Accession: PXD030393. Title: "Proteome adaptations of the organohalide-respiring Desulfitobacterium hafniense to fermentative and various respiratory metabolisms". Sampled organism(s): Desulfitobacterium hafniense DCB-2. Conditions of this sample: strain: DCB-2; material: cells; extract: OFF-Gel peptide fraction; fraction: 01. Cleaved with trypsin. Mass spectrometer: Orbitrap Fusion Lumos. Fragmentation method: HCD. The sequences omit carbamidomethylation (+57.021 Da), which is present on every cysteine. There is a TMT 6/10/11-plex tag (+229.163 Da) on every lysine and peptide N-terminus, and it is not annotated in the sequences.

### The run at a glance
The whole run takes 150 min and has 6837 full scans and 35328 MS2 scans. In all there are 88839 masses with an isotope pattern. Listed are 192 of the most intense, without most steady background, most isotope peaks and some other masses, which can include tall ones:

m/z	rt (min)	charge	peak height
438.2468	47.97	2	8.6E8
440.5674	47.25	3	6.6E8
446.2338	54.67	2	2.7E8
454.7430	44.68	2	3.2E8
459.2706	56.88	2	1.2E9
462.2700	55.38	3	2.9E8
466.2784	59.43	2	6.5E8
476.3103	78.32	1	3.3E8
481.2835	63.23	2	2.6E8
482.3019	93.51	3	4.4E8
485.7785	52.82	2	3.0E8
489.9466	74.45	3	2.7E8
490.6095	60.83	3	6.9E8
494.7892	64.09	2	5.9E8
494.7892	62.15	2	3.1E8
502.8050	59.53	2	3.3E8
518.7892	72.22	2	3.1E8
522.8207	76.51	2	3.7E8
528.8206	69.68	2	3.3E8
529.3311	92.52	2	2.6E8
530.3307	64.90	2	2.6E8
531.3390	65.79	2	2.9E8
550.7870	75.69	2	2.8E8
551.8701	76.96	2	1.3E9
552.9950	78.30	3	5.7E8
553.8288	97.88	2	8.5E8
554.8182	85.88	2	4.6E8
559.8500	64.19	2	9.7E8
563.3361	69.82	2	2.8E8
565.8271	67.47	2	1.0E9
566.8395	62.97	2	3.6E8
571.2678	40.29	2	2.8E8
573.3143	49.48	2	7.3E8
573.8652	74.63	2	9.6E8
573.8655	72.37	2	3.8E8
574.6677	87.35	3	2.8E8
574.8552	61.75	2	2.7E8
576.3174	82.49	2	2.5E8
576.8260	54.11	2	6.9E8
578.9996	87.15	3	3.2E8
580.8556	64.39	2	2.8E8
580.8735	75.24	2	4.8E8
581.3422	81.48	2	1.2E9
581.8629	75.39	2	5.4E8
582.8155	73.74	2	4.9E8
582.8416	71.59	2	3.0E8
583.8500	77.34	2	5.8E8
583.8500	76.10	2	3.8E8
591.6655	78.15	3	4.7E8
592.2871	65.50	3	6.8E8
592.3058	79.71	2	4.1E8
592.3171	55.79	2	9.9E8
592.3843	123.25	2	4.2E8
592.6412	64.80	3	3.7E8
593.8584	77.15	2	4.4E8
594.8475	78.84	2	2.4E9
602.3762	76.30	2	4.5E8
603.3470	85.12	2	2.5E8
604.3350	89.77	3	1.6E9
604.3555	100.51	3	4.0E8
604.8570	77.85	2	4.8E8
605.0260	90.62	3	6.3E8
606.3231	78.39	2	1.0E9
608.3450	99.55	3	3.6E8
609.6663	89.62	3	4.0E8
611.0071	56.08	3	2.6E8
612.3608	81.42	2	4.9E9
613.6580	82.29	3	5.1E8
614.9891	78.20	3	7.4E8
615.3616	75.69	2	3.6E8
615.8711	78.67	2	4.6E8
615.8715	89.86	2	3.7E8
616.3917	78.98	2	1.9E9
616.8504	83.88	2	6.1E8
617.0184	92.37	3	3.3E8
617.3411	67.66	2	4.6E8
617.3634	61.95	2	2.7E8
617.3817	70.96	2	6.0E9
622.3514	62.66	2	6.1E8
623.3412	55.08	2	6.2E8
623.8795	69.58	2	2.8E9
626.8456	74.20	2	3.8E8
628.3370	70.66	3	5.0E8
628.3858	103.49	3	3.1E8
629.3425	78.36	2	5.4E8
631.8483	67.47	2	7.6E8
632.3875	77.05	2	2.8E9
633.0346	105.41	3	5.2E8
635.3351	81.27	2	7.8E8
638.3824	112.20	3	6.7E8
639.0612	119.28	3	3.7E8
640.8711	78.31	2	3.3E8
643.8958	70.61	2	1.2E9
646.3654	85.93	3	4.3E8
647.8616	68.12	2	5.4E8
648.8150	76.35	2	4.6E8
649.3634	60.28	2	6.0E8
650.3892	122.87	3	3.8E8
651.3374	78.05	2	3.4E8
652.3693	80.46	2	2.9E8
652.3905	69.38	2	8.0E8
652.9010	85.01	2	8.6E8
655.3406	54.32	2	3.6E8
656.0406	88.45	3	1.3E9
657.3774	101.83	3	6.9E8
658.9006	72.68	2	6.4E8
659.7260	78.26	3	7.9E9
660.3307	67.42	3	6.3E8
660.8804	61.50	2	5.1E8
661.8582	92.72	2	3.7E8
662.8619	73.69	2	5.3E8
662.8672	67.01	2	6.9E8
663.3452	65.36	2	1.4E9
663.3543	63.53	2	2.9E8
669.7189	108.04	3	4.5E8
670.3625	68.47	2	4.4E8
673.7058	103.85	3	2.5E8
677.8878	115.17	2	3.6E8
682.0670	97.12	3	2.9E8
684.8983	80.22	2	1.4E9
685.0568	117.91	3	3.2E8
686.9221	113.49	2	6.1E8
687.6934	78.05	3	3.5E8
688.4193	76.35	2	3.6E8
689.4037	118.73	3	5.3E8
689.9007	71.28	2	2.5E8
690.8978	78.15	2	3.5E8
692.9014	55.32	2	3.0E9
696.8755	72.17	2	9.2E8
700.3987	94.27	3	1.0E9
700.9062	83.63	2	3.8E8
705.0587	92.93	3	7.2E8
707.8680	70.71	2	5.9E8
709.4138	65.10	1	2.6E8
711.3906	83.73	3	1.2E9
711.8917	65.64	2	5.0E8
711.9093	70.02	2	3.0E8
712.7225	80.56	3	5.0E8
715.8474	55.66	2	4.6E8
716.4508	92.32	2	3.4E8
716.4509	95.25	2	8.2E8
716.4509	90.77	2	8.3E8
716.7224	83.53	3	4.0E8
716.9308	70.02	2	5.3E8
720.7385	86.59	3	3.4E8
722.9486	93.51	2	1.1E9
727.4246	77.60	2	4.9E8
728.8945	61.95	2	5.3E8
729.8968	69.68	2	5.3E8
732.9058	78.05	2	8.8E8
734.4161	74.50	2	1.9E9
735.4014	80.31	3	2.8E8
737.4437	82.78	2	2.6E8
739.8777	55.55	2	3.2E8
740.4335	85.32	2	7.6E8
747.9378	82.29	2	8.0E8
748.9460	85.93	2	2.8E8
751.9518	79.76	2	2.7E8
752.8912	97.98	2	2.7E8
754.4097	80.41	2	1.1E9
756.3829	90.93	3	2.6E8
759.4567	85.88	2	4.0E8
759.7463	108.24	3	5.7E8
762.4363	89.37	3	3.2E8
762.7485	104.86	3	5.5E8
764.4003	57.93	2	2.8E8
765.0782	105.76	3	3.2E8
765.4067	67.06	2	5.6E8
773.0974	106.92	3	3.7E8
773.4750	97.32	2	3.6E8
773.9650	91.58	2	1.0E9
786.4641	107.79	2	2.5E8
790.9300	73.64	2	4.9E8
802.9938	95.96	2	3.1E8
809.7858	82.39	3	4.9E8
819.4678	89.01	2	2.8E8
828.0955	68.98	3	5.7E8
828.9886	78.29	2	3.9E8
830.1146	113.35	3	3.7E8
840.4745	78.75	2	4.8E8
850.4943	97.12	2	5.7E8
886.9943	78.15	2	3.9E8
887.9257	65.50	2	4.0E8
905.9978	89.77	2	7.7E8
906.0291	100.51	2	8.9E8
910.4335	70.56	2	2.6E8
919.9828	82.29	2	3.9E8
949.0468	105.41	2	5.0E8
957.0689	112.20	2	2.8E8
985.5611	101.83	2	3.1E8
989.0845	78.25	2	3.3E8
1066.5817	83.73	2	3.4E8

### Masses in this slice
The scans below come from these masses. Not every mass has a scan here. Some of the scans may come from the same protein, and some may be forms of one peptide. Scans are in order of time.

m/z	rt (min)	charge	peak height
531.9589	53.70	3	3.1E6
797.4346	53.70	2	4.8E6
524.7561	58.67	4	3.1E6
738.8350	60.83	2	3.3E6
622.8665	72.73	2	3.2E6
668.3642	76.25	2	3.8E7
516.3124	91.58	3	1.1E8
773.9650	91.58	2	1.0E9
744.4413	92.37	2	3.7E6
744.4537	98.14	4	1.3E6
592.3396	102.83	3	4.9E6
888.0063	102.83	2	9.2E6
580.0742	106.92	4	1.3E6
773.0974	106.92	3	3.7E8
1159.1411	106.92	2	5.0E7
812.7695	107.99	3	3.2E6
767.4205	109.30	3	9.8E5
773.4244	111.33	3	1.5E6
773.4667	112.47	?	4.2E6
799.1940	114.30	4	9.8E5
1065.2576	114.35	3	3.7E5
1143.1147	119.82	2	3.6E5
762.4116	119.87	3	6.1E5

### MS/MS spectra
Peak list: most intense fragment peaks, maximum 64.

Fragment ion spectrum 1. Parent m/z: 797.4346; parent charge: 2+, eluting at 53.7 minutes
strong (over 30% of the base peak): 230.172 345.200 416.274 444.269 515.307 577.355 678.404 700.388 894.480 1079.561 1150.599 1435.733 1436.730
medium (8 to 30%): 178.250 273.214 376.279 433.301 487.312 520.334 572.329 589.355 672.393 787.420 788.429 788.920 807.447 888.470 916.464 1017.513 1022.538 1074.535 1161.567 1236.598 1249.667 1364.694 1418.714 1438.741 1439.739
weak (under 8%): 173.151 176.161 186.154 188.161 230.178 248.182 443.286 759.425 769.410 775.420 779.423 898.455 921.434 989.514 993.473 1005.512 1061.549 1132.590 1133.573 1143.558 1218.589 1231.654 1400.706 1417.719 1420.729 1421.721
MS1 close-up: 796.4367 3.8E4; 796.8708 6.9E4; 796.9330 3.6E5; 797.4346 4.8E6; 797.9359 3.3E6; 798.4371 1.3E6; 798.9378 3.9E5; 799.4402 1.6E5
Fragment assignments: whole tag (230.172), b1 (345.200), y1 (376.279), a2 (416.274), y2 (433.301), b2 (444.269), a3 (487.312), b3 (515.307), y3 (520.334), b4 (572.329), y4 (577.355), a5 (672.393), y5 (678.404), b5 (700.388), a6 (759.425), b6-H2O (769.410), b6 (787.420), precursor-H2O^2+ (788.429), precursor-NH3^2+ (788.920), y6 (807.447), a7 (888.470), y7 (894.480), b7-H2O (898.455), b7 (916.464), a8 (989.514), y8-NH3 (1005.512), b8 (1017.513), y8 (1022.538), y9-H2O (1061.549), b9 (1074.535), y9 (1079.561), y10-H2O (1132.590), y10-NH3 (1133.573), b10-H2O (1143.558), y10 (1150.599), b10 (1161.567), b11 (1218.589), y11-H2O (1231.654), y11 (1249.667)
ID: DVAGQSETGSGK
Posterior probability: 99%
Other contenders: none in contention

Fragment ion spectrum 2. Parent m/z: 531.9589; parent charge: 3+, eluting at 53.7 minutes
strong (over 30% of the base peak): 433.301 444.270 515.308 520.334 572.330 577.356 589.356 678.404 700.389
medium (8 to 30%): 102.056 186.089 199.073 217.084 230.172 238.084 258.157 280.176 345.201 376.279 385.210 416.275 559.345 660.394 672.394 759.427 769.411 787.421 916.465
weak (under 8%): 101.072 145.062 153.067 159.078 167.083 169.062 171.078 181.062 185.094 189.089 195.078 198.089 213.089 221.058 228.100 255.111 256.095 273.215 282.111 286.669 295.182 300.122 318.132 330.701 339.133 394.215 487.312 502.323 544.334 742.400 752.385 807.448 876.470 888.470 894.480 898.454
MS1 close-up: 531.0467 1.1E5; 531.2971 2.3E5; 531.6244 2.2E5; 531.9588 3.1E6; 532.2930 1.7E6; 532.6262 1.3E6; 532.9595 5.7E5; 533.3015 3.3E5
Same neutral mass as scan 1, at another charge and at about the same time. Recurring here: scan 1's b7, y1, y2, y3, y4, y5, y6 and y7.
Fragment assignments: Imm-Q (101.072), Imm-E (102.056), GS internal (145.062), TG internal (159.078), GQ internal (186.089), SE-CO internal (189.089), SE-H2O internal (199.073), SE internal (217.084), whole tag (230.172), y4-H2O^2+ (280.176), SET-H2O internal (300.122), SET internal (318.132), y5-H2O^2+ (330.701), b1 (345.201), y1 (376.279), a2 (416.275), y2 (433.301), b2 (444.270), a3 (487.312), y3-H2O (502.323), b3 (515.308), y3 (520.334), a4 (544.334), y4-H2O (559.345), b4 (572.330), y4 (577.356), y5-H2O (660.394), a5 (672.394), y5 (678.404), b5 (700.389), a6 (759.427), b6-H2O (769.411), b6 (787.421), y6 (807.448), y7-H2O (876.470), a7 (888.470), y7 (894.480), b7-H2O (898.454), b7 (916.465)
ID: DVAGQSETGSGK
Posterior probability: 99%
Other contenders: none in contention

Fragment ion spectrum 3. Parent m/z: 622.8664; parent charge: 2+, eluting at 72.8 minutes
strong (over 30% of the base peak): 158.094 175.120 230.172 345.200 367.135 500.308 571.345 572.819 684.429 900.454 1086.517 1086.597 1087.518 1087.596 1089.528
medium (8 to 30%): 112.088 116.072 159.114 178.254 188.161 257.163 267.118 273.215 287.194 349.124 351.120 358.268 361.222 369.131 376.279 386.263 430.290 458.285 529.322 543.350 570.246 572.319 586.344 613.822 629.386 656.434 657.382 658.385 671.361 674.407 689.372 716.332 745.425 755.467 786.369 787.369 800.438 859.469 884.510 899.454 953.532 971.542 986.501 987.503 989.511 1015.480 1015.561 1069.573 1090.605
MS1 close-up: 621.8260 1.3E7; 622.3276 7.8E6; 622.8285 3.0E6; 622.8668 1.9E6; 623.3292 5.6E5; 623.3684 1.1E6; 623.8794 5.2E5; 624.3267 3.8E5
Fragment assignments: Imm-R-NH3 (112.088), y1-NH3 (158.094), y1 (175.120), whole tag (230.172), y2-NH3 (257.163), b1 (287.194), a2 (358.268), y3 (361.222), b2 (386.263), b3 (500.308), a4 (543.350), b4 (571.345), a5 (656.434), b5 (684.429), y7 (745.425), b6 (755.467), y8 (859.469), b7 (884.510), b8-H2O (953.532), b8 (971.542)
ID: GVNALAESVR
Posterior probability: 99%
Other contenders: none in contention

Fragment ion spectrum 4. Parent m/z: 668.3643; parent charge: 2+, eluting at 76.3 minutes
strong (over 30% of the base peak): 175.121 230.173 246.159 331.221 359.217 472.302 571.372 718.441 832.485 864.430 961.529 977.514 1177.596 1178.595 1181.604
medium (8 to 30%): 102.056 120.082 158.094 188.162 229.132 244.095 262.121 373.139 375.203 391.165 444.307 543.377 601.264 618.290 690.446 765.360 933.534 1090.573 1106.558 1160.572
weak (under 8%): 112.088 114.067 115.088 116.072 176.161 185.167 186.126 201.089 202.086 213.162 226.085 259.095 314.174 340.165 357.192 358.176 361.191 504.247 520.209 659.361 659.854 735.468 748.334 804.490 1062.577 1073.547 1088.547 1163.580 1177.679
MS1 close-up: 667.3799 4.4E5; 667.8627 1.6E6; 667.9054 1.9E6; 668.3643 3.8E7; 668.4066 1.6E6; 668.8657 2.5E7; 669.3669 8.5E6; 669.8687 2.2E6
Fragment assignments: Imm-E (102.056), Imm-R-NH3 (112.088), Imm-F (120.082), y1-NH3 (158.094), y1 (175.121), IV-CO internal (185.167), EA internal (201.089), IV internal (213.162), NE-H2O internal (226.085), y2-NH3 (229.132), whole tag (230.173), NE internal (244.095), y2 (246.159), EE internal (259.095), FN internal (262.121), a1 (331.221), y3-H2O (357.192), y3-NH3 (358.176), b1 (359.217), VFN internal (361.191), NEE internal (373.139), y3 (375.203), FNE internal (391.165), a2 (444.307), b2 (472.302), y4 (504.247), FNEE internal (520.209), a3 (543.377), b3 (571.372), y5-NH3 (601.264), y5 (618.290), precursor-H2O^2+ (659.361), precursor-NH3^2+ (659.854), a4 (690.446), b4 (718.441), y6-NH3 (748.334), y6 (765.360), a5 (804.490), b5 (832.485), y7 (864.430), a6 (933.534), b6 (961.529), y8 (977.514), a7 (1062.577), b7-NH3 (1073.547), b7 (1090.573)
ID: Q[+0.9840]IVFNEEAR
Posterior probability: 99%
Other contenders: none in contention

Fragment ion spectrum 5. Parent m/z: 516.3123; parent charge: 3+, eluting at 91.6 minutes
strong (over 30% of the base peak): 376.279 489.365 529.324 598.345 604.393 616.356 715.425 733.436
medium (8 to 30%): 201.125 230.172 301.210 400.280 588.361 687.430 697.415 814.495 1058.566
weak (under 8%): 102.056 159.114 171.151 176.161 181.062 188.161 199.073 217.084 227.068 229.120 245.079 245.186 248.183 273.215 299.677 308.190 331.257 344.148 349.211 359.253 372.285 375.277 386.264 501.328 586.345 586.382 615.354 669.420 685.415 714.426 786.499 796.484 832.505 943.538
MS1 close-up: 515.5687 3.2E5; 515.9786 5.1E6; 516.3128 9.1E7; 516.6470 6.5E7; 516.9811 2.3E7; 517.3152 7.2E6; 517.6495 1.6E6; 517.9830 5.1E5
Fragment assignments: Imm-E (102.056), ES-H2O internal (199.073), VE-CO internal (201.125), ES internal (217.084), ED-H2O internal (227.068), VE internal (229.120), whole tag (230.172), ED internal (245.079), y2^2+ (245.186), a1 (273.215), b1 (301.210), VED internal (344.148), y1-NH3 (359.253), a2 (372.285), y1 (376.279), b2 (400.280), y2 (489.365), a3 (501.328), b3 (529.324), y3-H2O (586.382), a4 (588.361), b4-H2O (598.345), y3 (604.393), y9-NH3^2+ (615.354), b4 (616.356), a5 (687.430), b5-H2O (697.415), b5 (715.425), y4 (733.436), a6 (786.499), b6-H2O (796.484), b6 (814.495), y5 (832.505), b7 (943.538), b8 (1058.566)
ID: AVESVVEDIK
Posterior probability: 99%
Other contenders: none in contention

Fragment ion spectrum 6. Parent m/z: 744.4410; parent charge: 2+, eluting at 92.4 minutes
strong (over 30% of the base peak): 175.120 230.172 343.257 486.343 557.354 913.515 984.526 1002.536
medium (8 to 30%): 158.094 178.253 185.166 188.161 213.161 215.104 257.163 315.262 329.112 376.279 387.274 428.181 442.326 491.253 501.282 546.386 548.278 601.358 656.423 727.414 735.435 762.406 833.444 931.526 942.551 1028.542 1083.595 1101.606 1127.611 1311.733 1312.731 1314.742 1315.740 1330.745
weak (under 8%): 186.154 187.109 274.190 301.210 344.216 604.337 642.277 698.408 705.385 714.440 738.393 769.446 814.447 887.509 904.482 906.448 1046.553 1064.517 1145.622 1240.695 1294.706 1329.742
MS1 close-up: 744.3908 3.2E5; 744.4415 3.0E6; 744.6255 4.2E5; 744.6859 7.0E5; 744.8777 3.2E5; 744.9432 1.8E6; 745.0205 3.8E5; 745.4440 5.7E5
Fragment assignments: none made
ID: unassigned

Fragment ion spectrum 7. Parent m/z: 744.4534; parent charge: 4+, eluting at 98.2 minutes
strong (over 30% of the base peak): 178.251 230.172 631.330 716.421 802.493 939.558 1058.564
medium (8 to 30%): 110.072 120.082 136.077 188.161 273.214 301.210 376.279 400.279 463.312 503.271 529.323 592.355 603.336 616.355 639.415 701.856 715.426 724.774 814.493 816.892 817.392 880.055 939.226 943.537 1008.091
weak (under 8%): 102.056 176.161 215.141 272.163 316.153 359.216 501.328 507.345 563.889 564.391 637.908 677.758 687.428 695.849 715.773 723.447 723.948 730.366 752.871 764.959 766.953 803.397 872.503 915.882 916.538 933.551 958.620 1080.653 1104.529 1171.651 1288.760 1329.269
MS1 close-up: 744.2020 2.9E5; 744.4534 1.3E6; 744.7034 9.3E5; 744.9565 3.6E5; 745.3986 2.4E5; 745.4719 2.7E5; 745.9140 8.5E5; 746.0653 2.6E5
Fragment assignments: Imm-E (102.056), whole tag (230.172), a1 (273.214), b1 (301.210), VES internal (316.153), y1 (376.279), b2 (400.279), y2 (463.312), a3 (501.328), b3 (529.323), y3 (592.355), b4 (616.355), y11^3+ (639.415), y12^3+ (677.758), y4-H2O (687.428), b5 (715.426), y9^2+ (723.447), y9^2+ iso1 (723.948), b14^3+ (724.774), b10^2+ (764.959), y5 (802.493), b6 (814.493), b12^2+ (872.503), b7 (943.537), y11^2+ (958.620), b8 (1058.564), y13^2+ (1080.653), b9 (1171.651)
ID: AVESVVEDIKTNAKPIESK with an M+1 precursor
Posterior probability: 99%
Other contenders: none in contention

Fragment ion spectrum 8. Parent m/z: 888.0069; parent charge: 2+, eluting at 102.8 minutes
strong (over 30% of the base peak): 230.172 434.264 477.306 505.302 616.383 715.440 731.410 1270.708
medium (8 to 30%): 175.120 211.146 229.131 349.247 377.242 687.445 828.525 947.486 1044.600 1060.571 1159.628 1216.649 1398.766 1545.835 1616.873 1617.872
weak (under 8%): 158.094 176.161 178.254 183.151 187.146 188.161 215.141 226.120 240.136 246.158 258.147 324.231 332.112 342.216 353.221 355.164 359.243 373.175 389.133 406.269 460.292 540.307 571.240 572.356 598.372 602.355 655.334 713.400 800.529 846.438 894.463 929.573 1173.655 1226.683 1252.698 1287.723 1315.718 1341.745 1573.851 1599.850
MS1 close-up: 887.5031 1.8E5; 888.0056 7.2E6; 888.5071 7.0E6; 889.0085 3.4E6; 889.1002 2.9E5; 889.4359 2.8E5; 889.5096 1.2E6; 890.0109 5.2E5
Fragment assignments: y1-NH3 (158.094), y1 (175.120), PL-CO internal (183.151), IT-CO internal (187.146), PL internal (211.146), IT internal (215.141), GAP internal (226.120), y2-NH3 (229.131), whole tag (230.172), GVT-H2O internal (240.136), y2 (246.158), GVT internal (258.147), PLI internal (324.231), TN[+0.9840]D internal (332.112), y3-NH3 (342.216), a1 (349.247), y3 (359.243), DGVT internal (373.175), b1 (377.242), TN[+0.9840]DG internal (389.133), a2 (406.269), b2 (434.264), y4 (460.292), a3 (477.306), b3 (505.302), PLITN[+0.9840] internal (540.307), y6-H2O (598.372), b4 (602.355), y6 (616.383), PLITN[+0.9840]D internal (655.334), a5 (687.445), y7-H2O (713.400), b5 (715.440), y7 (731.410), a6 (800.529), b6 (828.525), y8 (846.438), b7 (929.573), y9 (947.486), b8 (1044.600), y10 (1060.571), b9 (1159.628), y11 (1173.655), b10 (1216.649), y12-H2O (1252.698), y12 (1270.708), a11 (1287.723), b11 (1315.718), y13 (1341.745), y14 (1398.766)
ID: FGAPLITN[+0.9840]DGVTIAR
Posterior probability: 99%
Other contenders: none in contention

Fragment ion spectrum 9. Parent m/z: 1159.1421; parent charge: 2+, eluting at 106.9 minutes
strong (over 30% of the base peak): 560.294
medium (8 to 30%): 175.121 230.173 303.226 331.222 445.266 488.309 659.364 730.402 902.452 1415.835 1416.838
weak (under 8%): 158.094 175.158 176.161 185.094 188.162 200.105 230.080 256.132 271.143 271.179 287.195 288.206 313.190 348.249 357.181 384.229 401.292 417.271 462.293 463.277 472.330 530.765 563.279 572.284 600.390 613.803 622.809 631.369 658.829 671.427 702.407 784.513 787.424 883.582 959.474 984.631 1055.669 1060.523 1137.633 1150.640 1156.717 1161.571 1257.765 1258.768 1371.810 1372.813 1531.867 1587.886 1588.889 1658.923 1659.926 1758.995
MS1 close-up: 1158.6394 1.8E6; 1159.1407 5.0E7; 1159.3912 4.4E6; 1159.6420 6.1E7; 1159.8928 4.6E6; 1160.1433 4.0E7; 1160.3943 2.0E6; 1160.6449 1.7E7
Fragment assignments: y1-NH3 (158.094), y1 (175.121), AQ internal (200.105), ND internal (230.080), whole tag (230.173), AQA internal (271.143), y2-NH3 (271.179), y2 (288.206), a1 (303.226), LAQ internal (313.190), b1 (331.222), LAQA internal (384.229), y3 (401.292), a2 (417.271), b2 (445.266), y4 (472.330), b3 (560.294), y5 (600.390), a4 (631.369), b4 (659.364), y6 (671.427), a5 (702.407), b5 (730.402), y7 (784.513), b6 (787.424), y8 (883.582), b7 (902.452), b8 (959.474), y9 (984.631), y10 (1055.669), b9 (1060.523), precursor-NH3^2+ (1150.640), y11 (1156.717), b10 (1161.571), y12 (1257.765), y12 iso1 (1258.768), y14 (1415.835), y14 iso1 (1416.838), y16 (1587.886), y17 (1658.923)
ID: TNDVAGDGTTTATVLAQAIIR
Posterior probability: 99%
Other contenders: none in contention

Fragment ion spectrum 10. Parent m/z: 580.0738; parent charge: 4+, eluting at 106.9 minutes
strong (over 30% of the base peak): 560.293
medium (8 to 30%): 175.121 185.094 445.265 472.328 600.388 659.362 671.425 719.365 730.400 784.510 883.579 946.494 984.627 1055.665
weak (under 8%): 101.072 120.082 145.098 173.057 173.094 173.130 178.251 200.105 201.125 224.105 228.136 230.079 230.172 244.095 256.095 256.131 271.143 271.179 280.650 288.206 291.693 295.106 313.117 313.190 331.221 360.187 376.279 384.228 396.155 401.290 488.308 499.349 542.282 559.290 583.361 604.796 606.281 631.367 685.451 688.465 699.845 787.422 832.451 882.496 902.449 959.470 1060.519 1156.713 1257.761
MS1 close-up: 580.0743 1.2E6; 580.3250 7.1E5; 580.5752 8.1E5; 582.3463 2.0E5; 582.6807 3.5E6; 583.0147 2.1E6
Same neutral mass as scan 9, in a different charge state and at about the same time. Recurring here: that scan's y5, y6, y7, y8, y9, y10, y11 and y12.
Fragment assignments: Imm-Q (101.072), TA-CO internal (145.098), GD internal (173.057), TA internal (173.094), TV-CO internal (173.130), y1 (175.121), AQ internal (200.105), TV internal (201.125), VAG internal (228.136), ND internal (230.079), whole tag (230.172), AGD internal (244.095), AQA internal (271.143), y2-NH3 (271.179), y2 (288.206), LAQ internal (313.190), b1 (331.221), LAQA internal (384.228), y3 (401.290), b2 (445.265), y4 (472.328), b3-H2O (542.282), b3 (560.293), y5-NH3 (583.361), y5 (600.388), a4 (631.367), b4 (659.362), y6 (671.425), b5 (730.400), y7 (784.510), b6 (787.422), y8 (883.579), b7 (902.449), b8 (959.470), y9 (984.627), y10 (1055.665), b9 (1060.519), y11 (1156.713), y12 (1257.761)
ID: TNDVAGDGTTTATVLAQAIIR
Posterior probability: 99%
Other contenders: none in contention

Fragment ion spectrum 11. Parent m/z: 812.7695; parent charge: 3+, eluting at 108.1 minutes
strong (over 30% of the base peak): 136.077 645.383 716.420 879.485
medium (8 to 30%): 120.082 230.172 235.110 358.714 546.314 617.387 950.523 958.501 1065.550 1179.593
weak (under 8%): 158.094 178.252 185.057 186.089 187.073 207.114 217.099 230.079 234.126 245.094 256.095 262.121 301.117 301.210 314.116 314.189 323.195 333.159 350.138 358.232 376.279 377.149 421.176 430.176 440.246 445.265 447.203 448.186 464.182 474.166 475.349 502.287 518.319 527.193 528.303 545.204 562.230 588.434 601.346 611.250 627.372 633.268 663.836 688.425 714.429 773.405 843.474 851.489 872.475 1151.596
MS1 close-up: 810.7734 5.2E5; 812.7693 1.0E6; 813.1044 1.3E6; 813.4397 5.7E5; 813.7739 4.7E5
Fragment assignments: Imm-F (120.082), whole tag (230.172), y1 (376.279), y2 (475.349), y3 (588.434), b3 (601.346), b4 (714.429), b5 (843.474), b6 (958.501)
ID: EIELEDPFENM[+15.9949]GAQLVK
Posterior probability: 90%
Other contenders: none in contention

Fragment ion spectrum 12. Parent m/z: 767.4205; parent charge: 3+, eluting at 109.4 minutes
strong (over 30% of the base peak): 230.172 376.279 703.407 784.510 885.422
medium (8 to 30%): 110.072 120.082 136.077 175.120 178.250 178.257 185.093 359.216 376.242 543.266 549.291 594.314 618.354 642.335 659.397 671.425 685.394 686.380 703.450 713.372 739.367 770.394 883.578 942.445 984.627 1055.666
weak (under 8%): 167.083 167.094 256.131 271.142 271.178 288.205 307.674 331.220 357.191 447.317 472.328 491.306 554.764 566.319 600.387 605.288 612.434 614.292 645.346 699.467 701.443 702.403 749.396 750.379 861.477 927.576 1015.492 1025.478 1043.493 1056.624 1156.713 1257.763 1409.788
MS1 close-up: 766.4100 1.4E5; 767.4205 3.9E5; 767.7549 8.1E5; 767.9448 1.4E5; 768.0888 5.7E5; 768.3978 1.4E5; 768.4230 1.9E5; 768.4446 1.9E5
Compared with scan 10, this peptide measures about 17.03 Da lighter. Recurring here: that scan's y5, y6, y7, y8, y9, y10, y11 and y12. Moved by the same mass: that scan's b3 to 543.266, b4 to 642.335, b5 to 713.372, b6 to 770.394, b7 to 885.422.
Fragment assignments: y1 (175.120), whole tag (230.172), AQA internal (271.142), y2-NH3 (271.178), y2 (288.205), b1 (331.220), y4 (472.328), b3 (543.266), y5 (600.387), b4 (642.335), y6 (671.425), b5 (713.372), b6 (770.394), y7 (784.510), y8 (883.578), b7 (885.422), b8 (942.445), y9 (984.627), a9 (1015.492), b9-H2O (1025.478), b9 (1043.493), y10 (1055.666), y11 (1156.713), y12 (1257.763)
ID: TN[-17.0265]DVAGDGTTTATVLAQAIIR
Posterior probability: 75%
Other contenders: anything else - 25%

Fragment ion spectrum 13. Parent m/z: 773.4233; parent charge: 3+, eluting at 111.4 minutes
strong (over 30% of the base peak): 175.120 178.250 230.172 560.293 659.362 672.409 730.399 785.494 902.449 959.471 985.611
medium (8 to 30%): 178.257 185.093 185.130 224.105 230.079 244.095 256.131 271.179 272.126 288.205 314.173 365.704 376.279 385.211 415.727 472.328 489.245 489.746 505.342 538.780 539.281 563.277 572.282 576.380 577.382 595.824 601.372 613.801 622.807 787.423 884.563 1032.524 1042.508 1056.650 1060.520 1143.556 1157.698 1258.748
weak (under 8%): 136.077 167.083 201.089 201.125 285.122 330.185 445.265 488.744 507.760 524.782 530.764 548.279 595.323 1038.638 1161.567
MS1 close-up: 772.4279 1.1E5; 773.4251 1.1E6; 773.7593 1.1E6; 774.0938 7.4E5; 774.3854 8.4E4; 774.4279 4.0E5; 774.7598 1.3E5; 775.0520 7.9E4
Relative to scan 9, this peptide measures about 0.98 Da heavier. Recurring here: scan 9's b6, b7, b8, b9, b10, y1, y2 and y4. Moved by the same mass: that scan's y5 to 601.372, y6 to 672.409, y7 to 785.494, y8 to 884.563, y9 to 985.611.
Fragment assignments: y1 (175.120), LA internal (185.130), AQ[+0.9840] internal (201.089), TV internal (201.125), ND internal (230.079), whole tag (230.172), AGD internal (244.095), y2-NH3 (271.179), AQ[+0.9840]A internal (272.126), y2 (288.205), LAQ[+0.9840] internal (314.173), LAQ[+0.9840]A internal (385.211), b2 (445.265), y4 (472.328), b3 (560.293), y5 (601.372), b4 (659.362), y6 (672.409), b5 (730.399), y7 (785.494), b6 (787.423), y8 (884.563), b7 (902.449), b8 (959.471), y9 (985.611), a9 (1032.524), y10-H2O (1038.638), b9-H2O (1042.508), y10 (1056.650), b9 (1060.520), b10-H2O (1143.556), y11 (1157.698), b10 (1161.567), y12 (1258.748)
ID: TNDVAGDGTTTATVLAQ[+0.9840]AIIR
Posterior probability: 99%
Other contenders: none in contention

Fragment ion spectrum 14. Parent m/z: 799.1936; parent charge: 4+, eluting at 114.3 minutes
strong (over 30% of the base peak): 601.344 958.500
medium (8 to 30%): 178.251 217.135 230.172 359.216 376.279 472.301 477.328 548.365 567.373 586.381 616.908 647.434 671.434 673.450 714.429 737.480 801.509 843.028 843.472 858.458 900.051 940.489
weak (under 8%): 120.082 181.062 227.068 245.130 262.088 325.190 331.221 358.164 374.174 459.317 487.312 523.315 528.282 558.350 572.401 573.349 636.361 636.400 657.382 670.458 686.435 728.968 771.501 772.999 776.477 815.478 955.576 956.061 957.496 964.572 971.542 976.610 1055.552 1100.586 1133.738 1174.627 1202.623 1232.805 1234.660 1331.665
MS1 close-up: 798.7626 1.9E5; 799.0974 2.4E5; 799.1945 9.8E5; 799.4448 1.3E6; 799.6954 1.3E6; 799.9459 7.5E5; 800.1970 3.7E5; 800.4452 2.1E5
Relative to scan 11, this peptide measures about 757.46 Da heavier. Recurring here: that scan's b3, b4, b5, b6 and y1. Shifted by that mass: scan 11's y2 to 1232.805 (y7 here).
Fragment assignments: Imm-F (120.082), PF-CO internal (217.135), whole tag (230.172), PF internal (245.130), NM[+15.9949] internal (262.088), a1 (331.221), LED internal (358.164), b1 (359.216), PFE internal (374.174), y1 (376.279), y2-H2O (459.317), b2 (472.301), y2 (477.328), KE internal (487.312), y3 (548.365), y6^2+ (567.373), a3 (573.349), VKE internal (586.381), b3 (601.344), y7^2+ (616.908), y4 (647.434), y8^2+ (673.450), a4 (686.435), b4 (714.429), y9-NH3^2+ (728.968), y9^2+ (737.480), y10^2+ (772.999), y5 (776.477), y11^2+ (801.509), a5 (815.478), b5 (843.472), b6-H2O (940.489), b6 (958.500), b7 (1055.552), y6 (1133.738), a8 (1174.627), b8 (1202.623), y7 (1232.805), b9 (1331.665)
ID: EIELEDPFENM[+15.9949]GAQLVKEVATK
Posterior probability: 99%
Other contenders: none in contention

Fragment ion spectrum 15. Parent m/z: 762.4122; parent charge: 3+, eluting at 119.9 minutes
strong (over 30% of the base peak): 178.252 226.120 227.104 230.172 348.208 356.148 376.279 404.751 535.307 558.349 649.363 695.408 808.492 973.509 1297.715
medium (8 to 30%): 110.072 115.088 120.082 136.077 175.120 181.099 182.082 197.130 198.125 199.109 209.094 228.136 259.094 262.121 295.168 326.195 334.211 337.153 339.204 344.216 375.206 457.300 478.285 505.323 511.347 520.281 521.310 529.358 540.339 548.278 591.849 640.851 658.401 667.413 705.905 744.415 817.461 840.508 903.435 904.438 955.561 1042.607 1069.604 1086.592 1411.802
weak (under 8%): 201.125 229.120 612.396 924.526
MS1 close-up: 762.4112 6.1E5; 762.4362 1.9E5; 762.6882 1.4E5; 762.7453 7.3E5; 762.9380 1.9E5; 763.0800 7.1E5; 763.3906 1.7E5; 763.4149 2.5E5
Fragment assignments: Imm-H (110.072), Imm-F (120.082), Imm-Y (136.077), y1 (182.082), PQ-CO internal (198.125), PE-CO internal (199.109), LD-CO internal (201.125), PE-H2O internal (209.094), PQ internal (226.120), PE internal (227.104), NL internal (228.136), LD internal (229.120), whole tag (230.172), EE internal (259.094), FN internal (262.121), y2 (295.168), b4-H2O^2+ (339.204), b1 (344.216), b4^2+ (348.208), PEE internal (356.148), IFN internal (375.206), b5^2+ (404.751), b2 (457.300), b6^2+ (478.285), y4 (520.281), b7^2+ (535.307), b3-H2O (540.339), b3 (558.349), b8^2+ (591.849), b9-NH3^2+ (640.851), b9^2+ (649.363), a4 (667.413), b4 (695.408), b10^2+ (705.905), b5 (808.492), b6 (955.561), b7 (1069.604), b9 (1297.715)
ID: NITHIFNLDIPEEPQLY
Posterior probability: 99%
Other contenders: none in contention

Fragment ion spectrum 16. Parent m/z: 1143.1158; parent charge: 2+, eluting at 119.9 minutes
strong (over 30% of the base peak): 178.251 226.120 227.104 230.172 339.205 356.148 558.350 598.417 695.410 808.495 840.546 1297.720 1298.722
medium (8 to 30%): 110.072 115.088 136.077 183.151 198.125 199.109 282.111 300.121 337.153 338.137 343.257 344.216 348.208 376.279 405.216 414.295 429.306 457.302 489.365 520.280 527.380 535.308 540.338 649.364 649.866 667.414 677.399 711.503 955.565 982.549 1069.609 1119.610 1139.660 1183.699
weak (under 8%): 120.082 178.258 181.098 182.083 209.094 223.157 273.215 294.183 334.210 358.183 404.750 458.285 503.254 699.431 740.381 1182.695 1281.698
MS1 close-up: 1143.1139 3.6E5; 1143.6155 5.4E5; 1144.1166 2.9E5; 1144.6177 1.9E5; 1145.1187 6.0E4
Same neutral mass as scan 15, in a different charge state and at about the same time. Recurring here: that scan's b4, b5, b6, b7, b9, b9^2+, y1 and y4.
Fragment assignments: Imm-H (110.072), Imm-F (120.082), Imm-Y (136.077), y1 (182.083), whole tag (230.172), PEE-H2O internal (338.137), PQL internal (339.205), b1 (344.216), PEE internal (356.148), y3-H2O (405.216), a2 (429.306), b2 (457.302), y4-NH3 (503.254), y4 (520.280), b3-H2O (540.338), b3 (558.350), b9^2+ (649.364), a4 (667.414), b4-H2O (677.399), b4 (695.410), b5 (808.495), b6 (955.565), b7 (1069.609), b8 (1182.695), b8 iso1 (1183.699), b9 (1297.720), b9 iso1 (1298.722)
ID: NITHIFNLDIPEEPQLY
Posterior probability: 99%
Other contenders: none in contention

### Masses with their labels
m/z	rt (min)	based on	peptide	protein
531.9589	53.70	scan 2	DVAGQSETGSGK	DEAD/DEAH box helicase domain protein (B8FYM7)
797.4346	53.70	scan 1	DVAGQSETGSGK	DEAD/DEAH box helicase domain protein (B8FYM7)
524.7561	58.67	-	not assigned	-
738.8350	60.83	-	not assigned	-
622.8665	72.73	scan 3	GVNALAESVR	groEL
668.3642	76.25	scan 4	Q[+0.9840]IVFNEEAR	groEL
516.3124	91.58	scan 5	AVESVVEDIK	groEL
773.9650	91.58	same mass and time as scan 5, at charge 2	AVESVVEDIK	groEL
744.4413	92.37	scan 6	not assigned	-
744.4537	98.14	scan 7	AVESVVEDIKTNAKPIESK with an M+1 precursor	groEL
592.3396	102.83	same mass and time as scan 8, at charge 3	FGAPLITN[+0.9840]DGVTIAR	groEL
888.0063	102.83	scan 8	FGAPLITN[+0.9840]DGVTIAR	groEL
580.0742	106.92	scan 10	TNDVAGDGTTTATVLAQAIIR	groEL
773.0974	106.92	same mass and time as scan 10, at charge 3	TNDVAGDGTTTATVLAQAIIR	groEL
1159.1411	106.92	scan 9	TNDVAGDGTTTATVLAQAIIR	groEL
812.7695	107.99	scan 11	EIELEDPFENM[+15.9949]GAQLVK	groEL
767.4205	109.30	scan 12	TN[-17.0265]DVAGDGTTTATVLAQAIIR (uncertain)	groEL, if the peptide is right
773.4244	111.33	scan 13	TNDVAGDGTTTATVLAQ[+0.9840]AIIR	groEL
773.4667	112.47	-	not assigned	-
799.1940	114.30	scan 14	EIELEDPFENM[+15.9949]GAQLVKEVATK	groEL
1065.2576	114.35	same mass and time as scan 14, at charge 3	EIELEDPFENM[+15.9949]GAQLVKEVATK	groEL
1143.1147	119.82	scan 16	NITHIFNLDIPEEPQLY	DEAD/DEAH box helicase domain protein (B8FYM7)
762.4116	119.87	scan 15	NITHIFNLDIPEEPQLY	DEAD/DEAH box helicase domain protein (B8FYM7)

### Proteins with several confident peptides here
- Scans 1, 2, 15 and 16: 2 peptides of DEAD/DEAH box helicase domain protein (Dhaf_2927, B8FYM7). These scans cover residues 47-58 and 316-332 of its 443 residues.
- Scans 3, 4, 5, 7, 8, 9, 10, 11, 13 and 14: 8 peptides of Chaperonin GroEL (groEL, B8FNT7). These scans cover residues 4-12, 18-27, 43-100 and 122-140 of its 544 residues. Scan 12 may belong here too.